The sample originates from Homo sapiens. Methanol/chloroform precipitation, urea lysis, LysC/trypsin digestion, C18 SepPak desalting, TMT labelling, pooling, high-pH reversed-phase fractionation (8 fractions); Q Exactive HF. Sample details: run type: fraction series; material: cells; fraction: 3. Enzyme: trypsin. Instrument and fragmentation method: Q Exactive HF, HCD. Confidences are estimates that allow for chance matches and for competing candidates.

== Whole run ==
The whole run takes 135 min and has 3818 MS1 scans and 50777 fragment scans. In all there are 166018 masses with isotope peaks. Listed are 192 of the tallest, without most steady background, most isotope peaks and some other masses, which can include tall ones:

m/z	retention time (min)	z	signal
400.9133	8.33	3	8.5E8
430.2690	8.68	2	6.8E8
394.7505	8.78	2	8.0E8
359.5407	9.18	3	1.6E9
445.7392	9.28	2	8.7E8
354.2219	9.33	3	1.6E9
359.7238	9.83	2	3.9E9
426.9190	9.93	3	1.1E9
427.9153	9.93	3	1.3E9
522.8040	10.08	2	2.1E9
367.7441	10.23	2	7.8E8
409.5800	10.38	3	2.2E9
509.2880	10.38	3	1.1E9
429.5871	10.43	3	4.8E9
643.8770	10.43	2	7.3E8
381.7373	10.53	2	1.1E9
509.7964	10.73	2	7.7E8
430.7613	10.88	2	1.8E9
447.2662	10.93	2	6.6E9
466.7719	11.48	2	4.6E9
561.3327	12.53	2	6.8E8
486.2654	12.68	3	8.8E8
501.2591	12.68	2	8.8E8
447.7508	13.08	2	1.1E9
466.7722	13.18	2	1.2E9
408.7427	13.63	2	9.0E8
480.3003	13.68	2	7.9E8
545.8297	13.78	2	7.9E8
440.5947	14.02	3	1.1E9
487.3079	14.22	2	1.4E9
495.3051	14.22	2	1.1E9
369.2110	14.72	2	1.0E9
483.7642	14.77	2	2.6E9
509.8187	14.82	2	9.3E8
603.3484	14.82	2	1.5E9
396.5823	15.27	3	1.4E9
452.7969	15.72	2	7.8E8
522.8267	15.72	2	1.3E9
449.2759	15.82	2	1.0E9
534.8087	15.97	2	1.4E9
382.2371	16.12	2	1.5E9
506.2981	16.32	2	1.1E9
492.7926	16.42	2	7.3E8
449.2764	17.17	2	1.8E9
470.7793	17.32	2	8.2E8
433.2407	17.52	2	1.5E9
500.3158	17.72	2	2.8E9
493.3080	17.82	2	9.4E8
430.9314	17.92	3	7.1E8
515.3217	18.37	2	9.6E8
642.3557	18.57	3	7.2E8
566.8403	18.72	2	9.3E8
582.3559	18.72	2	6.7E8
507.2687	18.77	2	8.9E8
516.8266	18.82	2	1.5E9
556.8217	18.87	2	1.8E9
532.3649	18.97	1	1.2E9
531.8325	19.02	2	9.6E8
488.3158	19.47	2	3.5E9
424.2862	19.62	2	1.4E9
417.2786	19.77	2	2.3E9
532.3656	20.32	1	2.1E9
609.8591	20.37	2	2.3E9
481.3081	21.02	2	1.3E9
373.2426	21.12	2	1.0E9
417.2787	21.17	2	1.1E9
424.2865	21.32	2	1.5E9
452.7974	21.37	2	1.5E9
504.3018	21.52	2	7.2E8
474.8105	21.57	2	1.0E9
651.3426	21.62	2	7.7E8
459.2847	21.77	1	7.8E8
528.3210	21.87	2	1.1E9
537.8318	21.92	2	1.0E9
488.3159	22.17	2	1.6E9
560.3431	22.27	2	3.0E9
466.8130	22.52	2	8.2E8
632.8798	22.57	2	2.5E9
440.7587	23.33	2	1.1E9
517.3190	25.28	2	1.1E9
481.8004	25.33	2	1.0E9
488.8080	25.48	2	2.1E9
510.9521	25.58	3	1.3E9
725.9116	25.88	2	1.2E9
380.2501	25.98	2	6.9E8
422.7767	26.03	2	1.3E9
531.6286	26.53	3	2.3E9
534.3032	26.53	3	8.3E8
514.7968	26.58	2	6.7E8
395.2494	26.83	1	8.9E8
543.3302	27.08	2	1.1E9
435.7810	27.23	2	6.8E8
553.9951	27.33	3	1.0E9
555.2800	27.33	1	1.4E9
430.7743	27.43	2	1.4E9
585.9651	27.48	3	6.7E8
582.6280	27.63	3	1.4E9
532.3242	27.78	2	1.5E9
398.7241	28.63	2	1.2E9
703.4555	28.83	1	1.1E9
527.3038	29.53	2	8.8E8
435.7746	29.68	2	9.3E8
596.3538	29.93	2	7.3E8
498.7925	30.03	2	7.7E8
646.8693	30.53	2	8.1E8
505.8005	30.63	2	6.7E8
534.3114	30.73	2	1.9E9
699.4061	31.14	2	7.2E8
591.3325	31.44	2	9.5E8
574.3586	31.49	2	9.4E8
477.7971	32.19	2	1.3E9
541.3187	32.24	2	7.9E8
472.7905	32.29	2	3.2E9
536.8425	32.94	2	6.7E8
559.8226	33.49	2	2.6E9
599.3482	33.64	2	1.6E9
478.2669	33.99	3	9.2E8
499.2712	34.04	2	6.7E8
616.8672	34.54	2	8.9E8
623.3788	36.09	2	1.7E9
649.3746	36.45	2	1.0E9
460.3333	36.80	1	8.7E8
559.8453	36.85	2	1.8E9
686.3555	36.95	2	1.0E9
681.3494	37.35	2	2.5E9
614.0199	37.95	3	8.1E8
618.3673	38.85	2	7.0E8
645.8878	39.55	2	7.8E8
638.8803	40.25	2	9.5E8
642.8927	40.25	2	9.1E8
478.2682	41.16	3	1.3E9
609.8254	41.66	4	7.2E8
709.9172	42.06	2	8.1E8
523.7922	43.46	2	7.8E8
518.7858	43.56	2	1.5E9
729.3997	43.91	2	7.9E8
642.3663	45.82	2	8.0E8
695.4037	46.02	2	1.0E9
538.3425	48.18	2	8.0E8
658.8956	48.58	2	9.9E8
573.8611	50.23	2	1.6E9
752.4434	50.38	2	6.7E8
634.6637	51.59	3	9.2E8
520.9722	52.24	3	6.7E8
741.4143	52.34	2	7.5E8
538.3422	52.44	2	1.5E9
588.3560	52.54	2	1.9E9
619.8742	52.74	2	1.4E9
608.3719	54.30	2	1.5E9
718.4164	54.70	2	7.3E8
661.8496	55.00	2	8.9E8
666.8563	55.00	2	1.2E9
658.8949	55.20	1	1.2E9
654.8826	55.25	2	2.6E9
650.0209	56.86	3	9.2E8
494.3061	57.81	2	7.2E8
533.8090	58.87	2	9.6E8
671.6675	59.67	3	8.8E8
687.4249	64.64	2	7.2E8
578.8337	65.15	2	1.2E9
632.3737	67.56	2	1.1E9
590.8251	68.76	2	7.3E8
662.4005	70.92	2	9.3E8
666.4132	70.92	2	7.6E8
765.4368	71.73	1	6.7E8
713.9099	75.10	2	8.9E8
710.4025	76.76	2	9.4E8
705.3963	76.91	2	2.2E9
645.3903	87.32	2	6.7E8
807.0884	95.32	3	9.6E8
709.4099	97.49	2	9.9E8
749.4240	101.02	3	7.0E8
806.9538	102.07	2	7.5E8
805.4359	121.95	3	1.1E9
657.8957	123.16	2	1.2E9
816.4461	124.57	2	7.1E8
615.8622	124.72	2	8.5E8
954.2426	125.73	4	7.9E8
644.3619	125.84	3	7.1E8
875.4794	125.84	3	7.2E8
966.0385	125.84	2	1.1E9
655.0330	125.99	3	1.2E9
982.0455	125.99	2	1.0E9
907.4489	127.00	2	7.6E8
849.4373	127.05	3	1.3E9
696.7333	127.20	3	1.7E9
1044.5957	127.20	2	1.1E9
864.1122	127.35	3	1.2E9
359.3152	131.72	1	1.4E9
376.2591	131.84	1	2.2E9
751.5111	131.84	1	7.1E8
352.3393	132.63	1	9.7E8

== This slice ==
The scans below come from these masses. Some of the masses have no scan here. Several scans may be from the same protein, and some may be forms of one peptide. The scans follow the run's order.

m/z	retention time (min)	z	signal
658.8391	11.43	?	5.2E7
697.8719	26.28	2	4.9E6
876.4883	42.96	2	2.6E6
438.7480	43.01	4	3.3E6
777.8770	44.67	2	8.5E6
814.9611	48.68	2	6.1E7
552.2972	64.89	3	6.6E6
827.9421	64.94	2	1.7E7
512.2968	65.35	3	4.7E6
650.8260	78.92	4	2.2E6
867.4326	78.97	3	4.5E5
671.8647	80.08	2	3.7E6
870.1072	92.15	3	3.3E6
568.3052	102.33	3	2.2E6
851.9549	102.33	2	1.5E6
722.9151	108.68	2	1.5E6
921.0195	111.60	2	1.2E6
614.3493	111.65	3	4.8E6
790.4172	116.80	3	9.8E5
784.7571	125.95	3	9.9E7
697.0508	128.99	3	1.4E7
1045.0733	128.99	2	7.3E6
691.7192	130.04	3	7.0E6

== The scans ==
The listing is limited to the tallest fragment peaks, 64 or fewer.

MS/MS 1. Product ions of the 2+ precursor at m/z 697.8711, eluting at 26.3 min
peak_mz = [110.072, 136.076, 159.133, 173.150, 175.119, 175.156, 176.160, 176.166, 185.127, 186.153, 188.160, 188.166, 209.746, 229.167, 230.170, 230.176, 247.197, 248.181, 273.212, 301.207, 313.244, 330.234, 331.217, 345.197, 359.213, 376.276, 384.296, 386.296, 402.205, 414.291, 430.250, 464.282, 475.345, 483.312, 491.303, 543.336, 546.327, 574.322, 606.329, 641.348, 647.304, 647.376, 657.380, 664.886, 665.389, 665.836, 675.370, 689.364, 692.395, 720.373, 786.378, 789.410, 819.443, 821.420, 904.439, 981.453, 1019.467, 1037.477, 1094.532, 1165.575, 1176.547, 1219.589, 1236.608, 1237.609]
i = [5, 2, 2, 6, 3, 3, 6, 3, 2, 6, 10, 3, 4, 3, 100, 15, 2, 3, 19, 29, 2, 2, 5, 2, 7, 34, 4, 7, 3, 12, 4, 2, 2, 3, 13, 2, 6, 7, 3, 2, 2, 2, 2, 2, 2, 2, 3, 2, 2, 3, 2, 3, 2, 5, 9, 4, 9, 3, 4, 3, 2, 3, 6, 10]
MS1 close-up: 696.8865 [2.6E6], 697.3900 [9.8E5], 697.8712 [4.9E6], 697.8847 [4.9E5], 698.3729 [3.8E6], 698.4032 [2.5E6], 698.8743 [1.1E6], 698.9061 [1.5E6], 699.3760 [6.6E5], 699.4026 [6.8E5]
Identified fragments:
376.28 y1
491.30 y2
606.33 y3
720.37 y4
821.42 y5
981.45 y6
1094.53 y7
301.21 b1
414.29 b2
574.32 b3
675.37 b4
789.41 b5
904.44 b6
1019.47 b7
402.21 y5-18^2+
273.21 a1
386.30 a2
546.33 a3
647.38 a4
689.36 precursor-17^2+
230.17 whole tag
Possible identities:
- (+229.16)-ALC(+57.02)TNDDK(+229.16) (99%)

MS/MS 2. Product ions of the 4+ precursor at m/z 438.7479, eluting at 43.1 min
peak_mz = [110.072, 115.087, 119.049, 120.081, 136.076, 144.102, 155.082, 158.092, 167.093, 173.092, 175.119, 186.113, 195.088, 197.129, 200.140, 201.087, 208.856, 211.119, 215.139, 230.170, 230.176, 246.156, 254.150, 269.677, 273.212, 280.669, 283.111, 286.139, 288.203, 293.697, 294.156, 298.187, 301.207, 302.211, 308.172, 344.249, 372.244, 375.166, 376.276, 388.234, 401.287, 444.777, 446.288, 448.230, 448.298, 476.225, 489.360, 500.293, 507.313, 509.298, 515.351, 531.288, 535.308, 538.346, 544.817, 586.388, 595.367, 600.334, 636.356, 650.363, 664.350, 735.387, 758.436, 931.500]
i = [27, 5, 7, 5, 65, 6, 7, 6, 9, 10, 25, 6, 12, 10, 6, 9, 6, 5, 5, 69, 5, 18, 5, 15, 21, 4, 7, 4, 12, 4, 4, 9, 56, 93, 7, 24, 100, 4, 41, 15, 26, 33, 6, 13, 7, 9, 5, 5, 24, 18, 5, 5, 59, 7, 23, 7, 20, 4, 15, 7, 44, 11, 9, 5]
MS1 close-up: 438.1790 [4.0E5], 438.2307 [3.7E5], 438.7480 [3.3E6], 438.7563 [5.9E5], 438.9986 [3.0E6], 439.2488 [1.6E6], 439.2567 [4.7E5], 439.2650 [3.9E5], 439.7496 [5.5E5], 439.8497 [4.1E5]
Identified fragments:
376.28 y1
302.21 y3^2+
388.23 y5^2+
444.78 y6^2+
509.30 y7^2+
544.82 y8^2+
301.21 b1
372.24 b2
535.31 b3
664.35 b4
735.39 b5
515.35 y2-17
586.39 y3-17
293.70 y3-17^2+
758.44 y5-17
500.29 y7-18^2+
600.33 y9-18^2+
273.21 a1
344.25 a2
507.31 a3
636.36 a4
173.09 internal EA-28
201.09 internal EA
286.14 internal LGD
136.08 imm Y
230.17 whole tag
Possible identities:
- (+229.16)-AAYEAELGDARK(+229.16) (99%)

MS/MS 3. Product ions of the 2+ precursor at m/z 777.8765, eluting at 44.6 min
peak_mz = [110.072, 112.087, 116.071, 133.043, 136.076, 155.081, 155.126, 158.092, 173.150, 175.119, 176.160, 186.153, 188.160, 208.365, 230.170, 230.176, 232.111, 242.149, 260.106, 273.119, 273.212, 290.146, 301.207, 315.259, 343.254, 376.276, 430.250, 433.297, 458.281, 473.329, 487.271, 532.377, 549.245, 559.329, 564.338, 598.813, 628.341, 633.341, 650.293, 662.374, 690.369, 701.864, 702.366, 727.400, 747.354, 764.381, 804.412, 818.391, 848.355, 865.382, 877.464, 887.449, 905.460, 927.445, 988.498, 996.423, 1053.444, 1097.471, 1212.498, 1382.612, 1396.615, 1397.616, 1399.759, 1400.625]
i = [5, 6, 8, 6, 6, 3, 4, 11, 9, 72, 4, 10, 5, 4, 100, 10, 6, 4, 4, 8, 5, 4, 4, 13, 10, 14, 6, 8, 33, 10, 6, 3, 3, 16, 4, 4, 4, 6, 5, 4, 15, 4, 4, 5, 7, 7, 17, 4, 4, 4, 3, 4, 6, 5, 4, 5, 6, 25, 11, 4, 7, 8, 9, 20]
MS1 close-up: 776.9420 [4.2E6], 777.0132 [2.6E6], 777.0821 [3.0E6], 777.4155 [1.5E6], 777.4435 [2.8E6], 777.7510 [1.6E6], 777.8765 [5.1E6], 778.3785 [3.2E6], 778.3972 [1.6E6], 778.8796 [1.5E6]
Identified fragments:
175.12 y1
290.15 y2
549.25 y4
650.29 y5
865.38 y7
996.42 y8
1097.47 y9
1212.50 y10
343.25 b1
458.28 b2
559.33 b3
690.37 b4
804.41 b5
905.46 b6
158.09 y1-17
273.12 y2-17
848.36 y7-17
887.45 b6-18
988.50 b7-18
315.26 a1
662.37 a4
877.46 a6
232.11 internal C(+57.02)V-28
260.11 internal C(+57.02)V
112.09 imm R-17
133.04 imm C(cam)
230.17 whole tag
Possible identities:
- (+229.16)-LDTMNTTC(+57.02)VDR (99%)

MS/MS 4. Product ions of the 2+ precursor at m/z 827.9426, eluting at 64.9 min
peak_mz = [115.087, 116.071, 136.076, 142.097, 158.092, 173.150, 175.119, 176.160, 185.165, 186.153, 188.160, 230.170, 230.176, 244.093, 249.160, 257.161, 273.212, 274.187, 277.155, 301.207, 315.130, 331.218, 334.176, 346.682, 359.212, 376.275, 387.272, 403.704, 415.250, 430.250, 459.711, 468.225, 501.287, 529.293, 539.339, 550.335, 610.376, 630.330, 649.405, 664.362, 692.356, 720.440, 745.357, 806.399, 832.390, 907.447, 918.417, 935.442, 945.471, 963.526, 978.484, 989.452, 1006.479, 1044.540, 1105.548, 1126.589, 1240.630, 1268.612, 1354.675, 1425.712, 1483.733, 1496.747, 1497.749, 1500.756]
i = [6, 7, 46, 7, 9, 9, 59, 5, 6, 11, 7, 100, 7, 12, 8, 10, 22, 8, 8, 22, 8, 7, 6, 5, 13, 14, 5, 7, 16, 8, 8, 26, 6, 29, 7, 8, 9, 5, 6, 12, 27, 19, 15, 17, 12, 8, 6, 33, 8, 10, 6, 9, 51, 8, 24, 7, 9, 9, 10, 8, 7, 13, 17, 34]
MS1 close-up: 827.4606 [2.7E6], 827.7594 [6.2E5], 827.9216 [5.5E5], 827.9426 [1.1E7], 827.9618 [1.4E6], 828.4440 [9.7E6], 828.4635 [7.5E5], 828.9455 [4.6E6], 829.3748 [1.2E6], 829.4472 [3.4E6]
Identified fragments:
175.12 y1
274.19 y2
387.27 y3
550.34 y4
649.41 y5
720.44 y6
963.53 y8
1126.59 y9
1240.63 y10
1354.68 y11
301.21 b1
415.25 b2
529.29 b3
692.36 b4
806.40 b5
935.44 b6
1006.48 b7
1105.55 b8
1268.61 b9
158.09 y1-17
257.16 y2-17
918.42 b6-17
989.45 b7-17
273.21 a1
664.36 a4
907.45 a6
978.48 a7
244.09 internal NE
249.16 internal YL-28
277.16 internal YL
315.13 internal NEA
334.18 internal AVY
136.08 imm Y
230.17 whole tag
Possible identities:
- (+229.16)-ANNYNEAVYLVR (99%)

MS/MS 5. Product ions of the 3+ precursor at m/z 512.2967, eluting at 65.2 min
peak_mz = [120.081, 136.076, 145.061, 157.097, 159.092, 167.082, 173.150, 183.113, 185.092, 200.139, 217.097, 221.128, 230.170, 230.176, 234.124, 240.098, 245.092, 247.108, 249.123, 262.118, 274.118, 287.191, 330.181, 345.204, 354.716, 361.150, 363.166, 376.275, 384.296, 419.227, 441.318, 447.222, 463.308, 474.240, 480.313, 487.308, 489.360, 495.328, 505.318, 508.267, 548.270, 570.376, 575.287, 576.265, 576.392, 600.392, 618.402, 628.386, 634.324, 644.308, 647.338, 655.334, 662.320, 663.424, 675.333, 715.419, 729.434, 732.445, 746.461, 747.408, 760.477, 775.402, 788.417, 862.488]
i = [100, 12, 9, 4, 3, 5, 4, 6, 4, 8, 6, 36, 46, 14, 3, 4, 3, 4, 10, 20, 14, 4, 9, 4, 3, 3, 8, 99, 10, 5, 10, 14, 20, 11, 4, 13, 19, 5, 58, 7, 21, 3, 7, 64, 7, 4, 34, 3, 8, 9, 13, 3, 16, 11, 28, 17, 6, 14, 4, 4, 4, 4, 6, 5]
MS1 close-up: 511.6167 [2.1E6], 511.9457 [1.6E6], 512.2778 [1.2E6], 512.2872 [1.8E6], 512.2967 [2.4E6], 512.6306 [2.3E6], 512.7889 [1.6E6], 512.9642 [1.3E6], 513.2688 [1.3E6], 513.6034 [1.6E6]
Identified fragments:
376.28 y1
463.31 y2
576.39 y3
663.42 y4
760.48 y5
474.24 b2
575.29 b3
662.32 b4
775.40 b5
644.31 b4-18
634.32 a4
747.41 a5
230.17 whole tag
Possible identities:
- (+229.16)-EDTSLPSLSK(+229.16) (99%)
Probable second peptide in the scan: (+229.16)-GC(+57.02)EVIQEIK(+229.16) (3+), giving b2 447.22, y2 489.36, b3 576.27, y3 618.40, b4 675.33, y4 746.46, b5 788.42

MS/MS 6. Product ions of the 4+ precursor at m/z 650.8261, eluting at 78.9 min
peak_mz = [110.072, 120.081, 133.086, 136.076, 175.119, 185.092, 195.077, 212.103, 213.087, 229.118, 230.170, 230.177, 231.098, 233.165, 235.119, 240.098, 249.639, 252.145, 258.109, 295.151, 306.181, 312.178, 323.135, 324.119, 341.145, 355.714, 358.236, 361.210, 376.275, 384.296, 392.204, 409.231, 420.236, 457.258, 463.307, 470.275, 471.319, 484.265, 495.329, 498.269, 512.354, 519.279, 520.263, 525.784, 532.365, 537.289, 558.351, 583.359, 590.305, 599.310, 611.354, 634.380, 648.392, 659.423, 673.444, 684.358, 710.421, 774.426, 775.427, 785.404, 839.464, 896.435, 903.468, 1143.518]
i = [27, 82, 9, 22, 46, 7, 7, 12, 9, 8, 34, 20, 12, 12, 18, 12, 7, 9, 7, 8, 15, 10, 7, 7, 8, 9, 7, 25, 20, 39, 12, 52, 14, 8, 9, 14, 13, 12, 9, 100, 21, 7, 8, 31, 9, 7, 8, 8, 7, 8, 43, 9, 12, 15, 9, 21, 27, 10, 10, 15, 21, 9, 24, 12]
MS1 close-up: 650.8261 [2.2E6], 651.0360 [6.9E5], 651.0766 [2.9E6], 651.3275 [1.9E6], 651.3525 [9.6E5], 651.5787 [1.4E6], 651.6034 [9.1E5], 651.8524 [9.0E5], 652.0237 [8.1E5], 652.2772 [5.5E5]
Identified fragments:
175.12 y1
312.18 y2
409.23 y3
537.29 y4
684.36 y5
785.40 y6
1143.52 y9
361.21 b1
498.27 b2
249.64 b2^2+
611.35 b3
306.18 b3^2+
710.42 b4
355.71 b4^2+
839.46 b5
420.24 b5^2+
484.27 b6^2+
599.31 b8^2+
295.15 y2-17
392.20 y3-17
519.28 y4-18
520.26 y4-17
896.44 y7-17
525.78 b7-18^2+
590.31 b8-18^2+
470.28 a2
583.36 a3
213.09 internal TE-18
229.12 internal VE
231.10 internal TE
235.12 internal PH
240.10 internal EQ-18
258.11 internal EQ
110.07 imm H
120.08 imm F
230.17 whole tag
Possible identities:
- (+229.16)-MHIVEQTEFIDDQTFQPHR (99%)

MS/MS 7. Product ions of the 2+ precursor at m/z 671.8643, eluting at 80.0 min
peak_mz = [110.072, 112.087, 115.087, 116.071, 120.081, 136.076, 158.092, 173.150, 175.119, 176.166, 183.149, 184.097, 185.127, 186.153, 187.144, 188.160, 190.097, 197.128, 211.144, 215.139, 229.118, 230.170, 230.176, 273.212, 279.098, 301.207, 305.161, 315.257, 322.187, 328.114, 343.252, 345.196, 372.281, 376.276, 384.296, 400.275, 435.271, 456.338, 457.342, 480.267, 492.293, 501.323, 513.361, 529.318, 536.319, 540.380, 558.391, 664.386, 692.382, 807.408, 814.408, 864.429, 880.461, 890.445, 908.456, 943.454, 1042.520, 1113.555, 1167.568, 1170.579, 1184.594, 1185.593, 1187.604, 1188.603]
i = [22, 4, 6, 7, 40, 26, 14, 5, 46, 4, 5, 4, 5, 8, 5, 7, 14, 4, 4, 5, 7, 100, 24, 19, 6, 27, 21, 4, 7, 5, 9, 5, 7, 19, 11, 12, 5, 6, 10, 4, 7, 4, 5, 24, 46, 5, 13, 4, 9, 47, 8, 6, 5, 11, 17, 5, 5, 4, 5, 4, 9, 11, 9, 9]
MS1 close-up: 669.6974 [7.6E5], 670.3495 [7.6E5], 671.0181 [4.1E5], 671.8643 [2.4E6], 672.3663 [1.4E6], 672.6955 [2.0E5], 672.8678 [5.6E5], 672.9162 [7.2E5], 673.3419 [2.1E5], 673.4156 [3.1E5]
Identified fragments:
175.12 y1
322.19 y2
435.27 y3
536.32 y4
814.41 y6
943.45 y7
1042.52 y8
301.21 b1
400.28 b2
529.32 b3
692.38 b4
807.41 b5
908.46 b6
158.09 y1-17
305.16 y2-17
890.45 b6-18
273.21 a1
372.28 a2
501.32 a3
664.39 a4
880.46 a6
187.14 internal TL-28
197.13 internal TL-18
215.14 internal TL
229.12 internal VE
279.10 internal YD
112.09 imm R-17
120.08 imm F
136.08 imm Y
230.17 whole tag
Possible identities:
- (+229.16)-AVEYDTLFR (99%)

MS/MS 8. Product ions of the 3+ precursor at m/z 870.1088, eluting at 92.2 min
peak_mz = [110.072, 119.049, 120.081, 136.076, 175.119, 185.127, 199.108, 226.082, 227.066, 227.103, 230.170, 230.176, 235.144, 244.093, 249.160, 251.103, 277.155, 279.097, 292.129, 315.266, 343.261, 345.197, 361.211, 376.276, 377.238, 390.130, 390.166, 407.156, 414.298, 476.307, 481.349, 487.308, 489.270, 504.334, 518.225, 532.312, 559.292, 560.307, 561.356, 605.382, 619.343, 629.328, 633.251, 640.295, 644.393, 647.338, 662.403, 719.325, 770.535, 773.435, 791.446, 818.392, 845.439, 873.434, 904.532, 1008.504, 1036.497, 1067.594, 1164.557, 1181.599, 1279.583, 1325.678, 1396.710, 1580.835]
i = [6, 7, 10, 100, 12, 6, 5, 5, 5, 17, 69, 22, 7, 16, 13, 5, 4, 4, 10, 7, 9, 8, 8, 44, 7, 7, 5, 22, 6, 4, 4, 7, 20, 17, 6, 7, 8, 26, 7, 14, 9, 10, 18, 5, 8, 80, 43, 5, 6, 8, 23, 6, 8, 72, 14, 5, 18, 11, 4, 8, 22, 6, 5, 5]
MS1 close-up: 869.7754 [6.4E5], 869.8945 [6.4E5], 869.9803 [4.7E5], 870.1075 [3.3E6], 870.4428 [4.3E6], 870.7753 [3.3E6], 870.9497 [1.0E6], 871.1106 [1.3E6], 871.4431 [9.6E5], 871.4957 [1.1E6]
Identified fragments:
376.28 y1
504.33 y2
605.38 y3
662.40 y4
791.45 y5
904.53 y6
1067.59 y7
361.21 b1
489.27 b2
560.31 b3
647.34 b4
873.43 b6
1036.50 b7
1164.56 b8
1279.58 b9
487.31 y2-17
644.39 y4-18
773.44 y5-18
629.33 b4-18
532.31 a3
619.34 a4
845.44 a6
1008.50 a7
199.11 internal PE-28
227.10 internal PE
244.09 internal QD
249.16 internal YL-28
251.10 internal DY-28
277.16 internal YL
279.10 internal DY
292.13 internal YQ
390.17 internal PEY
407.16 internal YQD
518.23 internal PEYQ
633.25 internal PEYQD
136.08 imm Y
230.17 whole tag
Possible identities:
- (+229.16)-MQASPEYQDYVYLEGTQK(+229.16) (99%)

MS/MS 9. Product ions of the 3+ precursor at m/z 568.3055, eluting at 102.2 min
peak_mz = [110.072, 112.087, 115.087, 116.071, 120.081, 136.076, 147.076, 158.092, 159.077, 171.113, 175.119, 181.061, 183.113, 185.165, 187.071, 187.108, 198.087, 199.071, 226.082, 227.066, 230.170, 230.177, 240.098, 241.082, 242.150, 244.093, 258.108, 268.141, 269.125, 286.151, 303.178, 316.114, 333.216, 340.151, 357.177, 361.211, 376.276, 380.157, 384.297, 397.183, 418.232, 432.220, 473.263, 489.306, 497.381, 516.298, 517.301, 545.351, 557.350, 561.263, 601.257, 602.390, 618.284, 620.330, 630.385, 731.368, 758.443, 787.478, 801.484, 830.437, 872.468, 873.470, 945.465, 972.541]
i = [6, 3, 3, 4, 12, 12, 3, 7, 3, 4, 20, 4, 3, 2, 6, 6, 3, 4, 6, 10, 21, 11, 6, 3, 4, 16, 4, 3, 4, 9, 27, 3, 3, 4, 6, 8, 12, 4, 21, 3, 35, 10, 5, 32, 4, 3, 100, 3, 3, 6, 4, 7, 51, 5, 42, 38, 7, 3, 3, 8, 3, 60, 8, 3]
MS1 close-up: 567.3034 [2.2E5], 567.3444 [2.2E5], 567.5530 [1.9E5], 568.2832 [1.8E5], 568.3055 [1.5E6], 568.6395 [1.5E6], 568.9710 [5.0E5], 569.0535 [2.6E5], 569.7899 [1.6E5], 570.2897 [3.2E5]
Identified fragments:
175.12 y1
303.18 y2
432.22 y3
561.26 y4
618.28 y5
731.37 y6
830.44 y7
945.47 y8
361.21 b1
418.23 b2
517.30 b3
630.39 b4
758.44 b5
873.47 b6
972.54 b7
158.09 y1-17
286.15 y2-17
601.26 y5-17
333.22 a1
489.31 a3
602.39 a4
159.08 internal GE-28
171.11 internal LG
187.07 internal GE
240.10 internal EQ-18
242.15 internal IQ
244.09 internal QD
258.11 internal EQ
316.11 internal GEE
357.18 internal IQD
112.09 imm R-17
230.17 whole tag
Possible identities:
- (+229.16)-MGVIQDVLGEEQR (99%)

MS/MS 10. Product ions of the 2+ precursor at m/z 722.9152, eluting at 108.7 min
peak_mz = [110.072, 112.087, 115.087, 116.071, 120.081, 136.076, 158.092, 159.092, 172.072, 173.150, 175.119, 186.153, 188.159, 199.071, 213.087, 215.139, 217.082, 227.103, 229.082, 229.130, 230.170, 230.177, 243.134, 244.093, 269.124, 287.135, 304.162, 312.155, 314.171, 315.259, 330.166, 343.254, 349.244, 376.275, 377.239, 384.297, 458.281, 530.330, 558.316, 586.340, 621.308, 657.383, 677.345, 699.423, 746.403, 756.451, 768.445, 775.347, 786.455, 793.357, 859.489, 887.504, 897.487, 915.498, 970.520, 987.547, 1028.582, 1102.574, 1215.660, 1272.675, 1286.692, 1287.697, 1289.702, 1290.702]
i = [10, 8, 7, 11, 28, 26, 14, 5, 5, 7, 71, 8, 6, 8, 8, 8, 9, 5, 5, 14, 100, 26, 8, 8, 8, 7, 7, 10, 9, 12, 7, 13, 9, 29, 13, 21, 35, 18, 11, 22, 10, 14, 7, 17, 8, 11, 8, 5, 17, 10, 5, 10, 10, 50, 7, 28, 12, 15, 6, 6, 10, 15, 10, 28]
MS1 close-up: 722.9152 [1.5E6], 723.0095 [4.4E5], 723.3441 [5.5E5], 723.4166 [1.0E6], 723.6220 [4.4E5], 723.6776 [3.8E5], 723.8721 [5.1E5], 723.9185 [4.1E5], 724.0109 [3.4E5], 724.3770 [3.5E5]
Identified fragments:
175.12 y1
304.16 y2
530.33 y4
746.40 y6
859.49 y7
987.55 y8
1102.57 y9
343.25 b1
458.28 b2
586.34 b3
699.42 b4
786.46 b5
915.50 b6
1028.58 b7
158.09 y1-17
287.14 y2-17
970.52 y8-17
768.45 b5-18
897.49 b6-18
315.26 a1
887.50 a6
312.16 internal LSE-18
330.17 internal LSE
112.09 imm R-17
230.17 whole tag
Possible identities:
- (+229.16)-LDQLSEIIER (99%)

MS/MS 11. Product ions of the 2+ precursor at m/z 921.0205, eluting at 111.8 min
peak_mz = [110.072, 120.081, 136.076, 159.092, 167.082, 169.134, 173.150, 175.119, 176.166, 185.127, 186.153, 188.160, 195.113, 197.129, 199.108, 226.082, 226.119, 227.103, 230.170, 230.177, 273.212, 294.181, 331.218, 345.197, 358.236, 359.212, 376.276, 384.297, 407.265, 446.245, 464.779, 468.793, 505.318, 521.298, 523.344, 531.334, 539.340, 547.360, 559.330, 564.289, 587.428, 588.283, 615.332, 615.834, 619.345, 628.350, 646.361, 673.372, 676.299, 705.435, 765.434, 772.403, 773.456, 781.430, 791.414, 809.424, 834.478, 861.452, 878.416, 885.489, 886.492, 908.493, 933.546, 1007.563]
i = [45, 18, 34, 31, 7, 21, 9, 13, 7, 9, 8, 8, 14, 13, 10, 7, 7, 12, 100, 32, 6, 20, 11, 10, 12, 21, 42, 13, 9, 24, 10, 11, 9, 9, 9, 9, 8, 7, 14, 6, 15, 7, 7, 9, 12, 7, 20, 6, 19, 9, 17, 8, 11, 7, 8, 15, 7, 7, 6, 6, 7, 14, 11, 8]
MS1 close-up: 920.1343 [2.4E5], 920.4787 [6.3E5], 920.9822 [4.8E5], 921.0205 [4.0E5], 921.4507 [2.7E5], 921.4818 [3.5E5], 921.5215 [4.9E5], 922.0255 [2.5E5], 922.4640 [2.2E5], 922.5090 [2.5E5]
Identified fragments:
376.28 y1
505.32 y2
705.44 y4
834.48 y5
933.55 y6
359.21 b1
446.25 b2
559.33 b3
646.36 b4
809.42 b5
908.49 b6
1007.56 b7
628.35 b4-18
791.41 b5-18
331.22 a1
531.33 a3
781.43 a5
136.08 imm Y
230.17 whole tag
Possible identities:
- (+229.16)-ESLSYVVESIEK(+229.16) (99%)
Probable second peptide in the scan: (+229.16)-DENLALYVENQFR (2+), giving y1 175.12, y4 564.29, b3 588.28, b5 772.40, b6 885.49

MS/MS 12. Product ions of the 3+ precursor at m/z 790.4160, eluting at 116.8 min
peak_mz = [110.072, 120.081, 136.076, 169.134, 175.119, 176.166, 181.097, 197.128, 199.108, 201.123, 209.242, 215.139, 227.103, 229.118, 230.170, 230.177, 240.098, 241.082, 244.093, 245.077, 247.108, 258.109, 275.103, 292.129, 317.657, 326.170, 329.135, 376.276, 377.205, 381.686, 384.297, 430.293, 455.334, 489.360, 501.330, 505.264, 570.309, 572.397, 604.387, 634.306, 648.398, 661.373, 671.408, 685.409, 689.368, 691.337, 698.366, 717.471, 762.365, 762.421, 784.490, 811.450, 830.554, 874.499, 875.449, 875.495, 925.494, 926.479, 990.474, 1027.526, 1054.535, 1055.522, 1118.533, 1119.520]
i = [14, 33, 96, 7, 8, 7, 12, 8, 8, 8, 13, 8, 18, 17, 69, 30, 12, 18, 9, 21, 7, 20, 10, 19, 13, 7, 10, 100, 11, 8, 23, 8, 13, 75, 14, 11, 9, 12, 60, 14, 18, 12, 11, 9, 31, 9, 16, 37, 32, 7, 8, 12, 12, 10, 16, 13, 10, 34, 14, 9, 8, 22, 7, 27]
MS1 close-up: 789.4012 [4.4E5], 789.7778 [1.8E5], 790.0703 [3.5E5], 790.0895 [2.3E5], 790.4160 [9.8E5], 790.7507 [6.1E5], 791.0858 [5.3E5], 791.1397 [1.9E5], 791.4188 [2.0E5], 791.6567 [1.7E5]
Identified fragments:
376.28 y1
489.36 y2
604.39 y3
717.47 y4
830.55 y5
377.21 b1
505.26 b2
634.31 b3
762.37 b4
875.45 b5
990.47 b6
1119.52 b7
570.31 b3-64
698.37 b4-64
811.45 b5-64
926.48 b6-64
1055.52 b7-64
201.12 internal LD-28
229.12 internal LD
245.08 internal DE
258.11 internal QQ(+0.98)
292.13 internal YQ
136.08 imm Y
230.17 whole tag
Possible identities:
- (+229.16)-M(+15.99)QQ(+0.98)QLDEYQELLDIK(+229.16) (95%)

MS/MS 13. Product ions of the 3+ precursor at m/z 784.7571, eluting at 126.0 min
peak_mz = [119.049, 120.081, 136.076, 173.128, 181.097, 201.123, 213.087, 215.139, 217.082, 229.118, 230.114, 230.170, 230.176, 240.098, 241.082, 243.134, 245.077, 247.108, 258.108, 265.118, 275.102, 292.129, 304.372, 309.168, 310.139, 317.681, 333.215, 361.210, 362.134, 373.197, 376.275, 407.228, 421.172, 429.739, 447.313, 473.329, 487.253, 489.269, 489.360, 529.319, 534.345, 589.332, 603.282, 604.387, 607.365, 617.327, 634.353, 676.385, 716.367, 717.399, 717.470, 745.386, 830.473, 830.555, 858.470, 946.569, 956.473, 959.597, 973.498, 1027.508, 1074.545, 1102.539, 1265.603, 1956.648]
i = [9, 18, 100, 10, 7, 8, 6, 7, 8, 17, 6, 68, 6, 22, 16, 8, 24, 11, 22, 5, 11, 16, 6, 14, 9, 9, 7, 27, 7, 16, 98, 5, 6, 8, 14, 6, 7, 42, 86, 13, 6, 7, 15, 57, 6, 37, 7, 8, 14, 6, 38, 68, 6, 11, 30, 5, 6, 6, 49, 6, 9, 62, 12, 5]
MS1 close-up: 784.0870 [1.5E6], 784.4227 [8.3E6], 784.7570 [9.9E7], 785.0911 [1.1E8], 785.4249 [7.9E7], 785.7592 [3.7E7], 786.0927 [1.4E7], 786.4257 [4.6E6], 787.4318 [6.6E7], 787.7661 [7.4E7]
Compared with scan 12, the neutral mass is about 16.98 Da lighter. Recurring here: that scan's y1, y2, y3, y4 and y5. Moved by the same mass: that scan's b3 to 617.33, b4 to 745.39, b5 to 858.47, b6 to 973.50, b7 to 1102.54.
Identified fragments:
376.28 y1
489.36 y2
604.39 y3
717.47 y4
830.56 y5
959.60 y6
361.21 b1
489.27 b2
617.33 b3
745.39 b4
858.47 b5
973.50 b6
1102.54 b7
1265.60 b8
956.47 b6-17
333.22 a1
589.33 a3
830.47 a5
1074.55 a7
201.12 internal LD-28
215.14 internal EL-28
217.08 internal DE-28
229.12 internal LD
230.11 internal QE-28
240.10 internal QE-18
243.13 internal EL
245.08 internal DE
258.11 internal QE
292.13 internal YQ
421.17 internal EYQ
136.08 imm Y
230.17 whole tag
Possible identities:
- (+229.16)-MQQQLDEYQELLDIK(+229.16) (99%)

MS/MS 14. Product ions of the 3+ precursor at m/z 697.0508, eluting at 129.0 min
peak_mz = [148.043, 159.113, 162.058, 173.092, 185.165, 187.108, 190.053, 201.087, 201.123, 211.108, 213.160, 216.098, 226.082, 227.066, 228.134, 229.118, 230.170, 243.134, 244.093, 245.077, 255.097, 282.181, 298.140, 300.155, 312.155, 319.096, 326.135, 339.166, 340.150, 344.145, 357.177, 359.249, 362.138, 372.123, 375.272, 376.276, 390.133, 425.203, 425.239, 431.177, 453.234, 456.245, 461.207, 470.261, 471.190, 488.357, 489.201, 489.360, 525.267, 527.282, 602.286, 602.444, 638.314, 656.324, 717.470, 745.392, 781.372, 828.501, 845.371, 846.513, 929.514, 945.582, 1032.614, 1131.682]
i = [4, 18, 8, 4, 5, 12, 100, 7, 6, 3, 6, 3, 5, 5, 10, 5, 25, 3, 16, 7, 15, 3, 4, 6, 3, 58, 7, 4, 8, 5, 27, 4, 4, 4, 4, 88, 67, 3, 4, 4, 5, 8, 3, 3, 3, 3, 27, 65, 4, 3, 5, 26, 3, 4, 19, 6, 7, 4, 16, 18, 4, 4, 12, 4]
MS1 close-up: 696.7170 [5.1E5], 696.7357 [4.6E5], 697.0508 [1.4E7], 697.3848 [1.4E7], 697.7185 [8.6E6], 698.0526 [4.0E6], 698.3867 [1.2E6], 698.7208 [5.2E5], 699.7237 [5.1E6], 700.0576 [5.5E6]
Identified fragments:
376.28 y1
489.36 y2
602.44 y3
717.47 y4
846.51 y5
945.58 y6
1032.61 y7
1131.68 y8
190.05 b1
319.10 b2
390.13 b3
489.20 b4
602.29 b5
845.37 b7
359.25 y1-17
828.50 y5-18
255.10 b2-64
326.14 b3-64
372.12 b3-18
425.20 b4-64
471.19 b4-18
781.37 b7-64
162.06 a1
362.14 a3
461.21 a4
159.11 internal VS-28
173.09 internal EA-28
185.17 internal VL-28
187.11 internal VS
201.09 internal EA
201.12 internal VE-28
211.11 internal VE-18
213.16 internal VL
216.10 internal NE-28
226.08 internal NE-18
227.07 internal ED-18
228.13 internal LN
229.12 internal VE
243.13 internal EL
244.09 internal NE
245.08 internal ED
300.16 internal EAV
339.17 internal LNE-18
344.15 internal VED
357.18 internal LNE
431.18 internal SVED
456.25 internal VLNE
470.26 internal LNEL
230.17 whole tag
Possible identities:
- (+42.01)-M(+15.99)EAVLNELVSVEDLLK(+229.16) (99%)

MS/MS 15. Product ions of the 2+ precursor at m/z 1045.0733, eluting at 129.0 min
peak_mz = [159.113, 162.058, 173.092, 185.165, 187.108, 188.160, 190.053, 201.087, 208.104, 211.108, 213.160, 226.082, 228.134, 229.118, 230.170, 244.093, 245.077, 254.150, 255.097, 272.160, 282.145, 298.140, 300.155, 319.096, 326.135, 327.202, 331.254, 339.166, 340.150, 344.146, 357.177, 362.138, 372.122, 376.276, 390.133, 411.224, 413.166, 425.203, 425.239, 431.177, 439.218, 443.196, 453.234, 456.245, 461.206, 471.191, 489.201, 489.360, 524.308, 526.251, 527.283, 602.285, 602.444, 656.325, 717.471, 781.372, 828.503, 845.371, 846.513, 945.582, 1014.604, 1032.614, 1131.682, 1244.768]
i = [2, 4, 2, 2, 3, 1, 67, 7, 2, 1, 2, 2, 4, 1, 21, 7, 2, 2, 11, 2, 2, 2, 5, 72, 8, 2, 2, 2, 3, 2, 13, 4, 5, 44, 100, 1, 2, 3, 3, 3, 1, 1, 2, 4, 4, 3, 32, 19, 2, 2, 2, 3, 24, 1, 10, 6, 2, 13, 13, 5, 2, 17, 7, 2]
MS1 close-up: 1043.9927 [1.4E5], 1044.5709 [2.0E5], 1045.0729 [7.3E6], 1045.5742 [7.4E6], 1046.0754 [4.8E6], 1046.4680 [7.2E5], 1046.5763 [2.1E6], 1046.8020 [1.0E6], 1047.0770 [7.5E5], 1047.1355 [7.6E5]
Same neutral mass as scan 14, in a different charge state and at about the same time. The peaks in common include that scan's y1, y2, y3, y4, y5, y6, y7 and y8.
Identified fragments:
376.28 y1
489.36 y2
602.44 y3
717.47 y4
846.51 y5
945.58 y6
1032.61 y7
1131.68 y8
1244.77 y9
190.05 b1
319.10 b2
390.13 b3
489.20 b4
602.29 b5
845.37 b7
828.50 y5-18
1014.60 y7-18
255.10 b2-64
326.14 b3-64
372.12 b3-18
425.20 b4-64
471.19 b4-18
781.37 b7-64
162.06 a1
362.14 a3
461.21 a4
159.11 internal VS-28
173.09 internal EA-28
185.17 internal VL-28
187.11 internal VS
201.09 internal EA
211.11 internal VE-18
213.16 internal VL
226.08 internal NE-18
228.13 internal LN
229.12 internal VE
244.09 internal NE
245.08 internal ED
282.15 internal EAV-18
300.16 internal EAV
327.20 internal VLN
339.17 internal LNE-18
344.15 internal VED
357.18 internal LNE
431.18 internal SVED
456.25 internal VLNE
230.17 whole tag
Possible identities:
- (+42.01)-M(+15.99)EAVLNELVSVEDLLK(+229.16) (99%)

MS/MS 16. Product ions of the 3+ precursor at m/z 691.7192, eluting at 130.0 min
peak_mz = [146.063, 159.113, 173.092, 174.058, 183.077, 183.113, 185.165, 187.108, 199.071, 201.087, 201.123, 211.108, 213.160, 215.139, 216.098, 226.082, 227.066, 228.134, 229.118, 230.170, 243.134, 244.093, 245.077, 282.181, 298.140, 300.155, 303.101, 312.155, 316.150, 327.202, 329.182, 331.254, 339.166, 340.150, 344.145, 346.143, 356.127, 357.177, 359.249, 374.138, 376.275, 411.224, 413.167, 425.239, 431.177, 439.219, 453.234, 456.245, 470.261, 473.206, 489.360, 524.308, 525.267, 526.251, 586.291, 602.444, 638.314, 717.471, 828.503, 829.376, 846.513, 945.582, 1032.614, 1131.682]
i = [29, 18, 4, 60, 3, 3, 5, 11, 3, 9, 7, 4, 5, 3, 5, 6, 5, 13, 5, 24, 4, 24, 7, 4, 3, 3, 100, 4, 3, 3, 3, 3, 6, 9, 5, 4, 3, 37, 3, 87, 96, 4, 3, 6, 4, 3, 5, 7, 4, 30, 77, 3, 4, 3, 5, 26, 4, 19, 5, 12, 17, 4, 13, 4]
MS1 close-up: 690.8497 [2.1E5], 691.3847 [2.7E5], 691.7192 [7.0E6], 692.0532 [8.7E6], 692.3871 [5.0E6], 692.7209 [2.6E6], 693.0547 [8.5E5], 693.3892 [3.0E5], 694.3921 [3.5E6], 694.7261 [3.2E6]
Compared with scan 14, this peptide measures about 15.99 Da lighter. Shared peaks include scan 14's y1, y2, y3, y4, y5, y6, y7 and y8. Moved by the same mass: scan 14's b1 to 174.06, b2 to 303.10, b3 to 374.14, b4 to 473.21, b5 to 586.29.
Identified fragments:
376.28 y1
489.36 y2
602.44 y3
717.47 y4
846.51 y5
945.58 y6
1032.61 y7
1131.68 y8
174.06 b1
303.10 b2
374.14 b3
473.21 b4
586.29 b5
829.38 b7
359.25 y1-17
828.50 y5-18
356.13 b3-18
146.06 a1
346.14 a3
159.11 internal VS-28
173.09 internal EA-28
183.08 internal EA-18
185.17 internal VL-28
187.11 internal VS
201.09 internal EA
201.12 internal VE-28
211.11 internal VE-18
213.16 internal VL
215.14 internal EL-28
216.10 internal NE-28
226.08 internal NE-18
227.07 internal ED-18
228.13 internal LN
229.12 internal VE
243.13 internal EL
244.09 internal NE
245.08 internal ED
298.14 internal SVE-18
300.16 internal EAV
316.15 internal SVE
327.20 internal VLN
339.17 internal LNE-18
344.15 internal VED
357.18 internal LNE
431.18 internal SVED
456.25 internal VLNE
470.26 internal LNEL
230.17 whole tag
Possible identities:
- (+42.01)-MEAVLNELVSVEDLLK(+229.16) (99%)

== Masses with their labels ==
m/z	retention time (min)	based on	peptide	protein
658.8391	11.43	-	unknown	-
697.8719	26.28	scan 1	(+229.16)-ALC(+57.02)TNDDK(+229.16)	ARHGAP35
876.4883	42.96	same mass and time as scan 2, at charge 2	(+229.16)-AAYEAELGDARK(+229.16)	LMNA
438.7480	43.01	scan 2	(+229.16)-AAYEAELGDARK(+229.16)	LMNA
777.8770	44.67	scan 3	(+229.16)-LDTMNTTC(+57.02)VDR	NCBP1
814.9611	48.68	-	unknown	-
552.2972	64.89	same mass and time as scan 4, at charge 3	(+229.16)-ANNYNEAVYLVR	NCBP1
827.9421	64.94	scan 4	(+229.16)-ANNYNEAVYLVR	NCBP1
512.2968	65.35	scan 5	(+229.16)-EDTSLPSLSK(+229.16)	ARHGAP35
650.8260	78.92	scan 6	(+229.16)-MHIVEQTEFIDDQTFQPHR	ARHGAP35
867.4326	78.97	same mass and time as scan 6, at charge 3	(+229.16)-MHIVEQTEFIDDQTFQPHR	ARHGAP35
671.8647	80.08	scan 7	(+229.16)-AVEYDTLFR	AP1G2
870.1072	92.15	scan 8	(+229.16)-MQASPEYQDYVYLEGTQK(+229.16)	ARHGAP35
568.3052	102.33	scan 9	(+229.16)-MGVIQDVLGEEQR	ARHGAP35
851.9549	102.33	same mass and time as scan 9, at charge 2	(+229.16)-MGVIQDVLGEEQR	ARHGAP35
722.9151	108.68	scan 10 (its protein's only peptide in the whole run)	(+229.16)-LDQLSEIIER	SRCAP (rests on one peptide)
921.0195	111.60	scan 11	(+229.16)-ESLSYVVESIEK(+229.16)	ARHGAP35
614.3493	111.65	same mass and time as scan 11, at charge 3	(+229.16)-ESLSYVVESIEK(+229.16)	ARHGAP35
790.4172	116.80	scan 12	(+229.16)-M(+15.99)QQ(+0.98)QLDEYQELLDIK(+229.16)	LMNA
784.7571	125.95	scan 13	(+229.16)-MQQQLDEYQELLDIK(+229.16)	LMNA
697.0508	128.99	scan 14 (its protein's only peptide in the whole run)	(+42.01)-M(+15.99)EAVLNELVSVEDLLK(+229.16)	FIS1 (rests on one peptide)
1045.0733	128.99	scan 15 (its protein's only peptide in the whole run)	(+42.01)-M(+15.99)EAVLNELVSVEDLLK(+229.16)	FIS1 (rests on one peptide)
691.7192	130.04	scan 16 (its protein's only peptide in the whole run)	(+42.01)-MEAVLNELVSVEDLLK(+229.16)	FIS1 (rests on one peptide)

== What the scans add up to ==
- Scans 1, 5, 6, 8, 9 and 11: 6 peptides of Rho GTPase-activating protein 35 (ARHGAP35, Q9NRY4). These scans cover residues 91-109, 299-316, 517-529, 618-625, 669-680 and 998-1007 of its 1499 residues.
- Scans 2, 12 and 13: 2 peptides of Prelamin-A/C (LMNA, P02545). These scans cover residues 79-90 and 352-366 of its 664 residues.
- Scans 3 and 4: 2 peptides of Nuclear cap-binding protein subunit 1 (NCBP1, Q09161). These scans cover residues 118-129 and 402-412 of its 790 residues.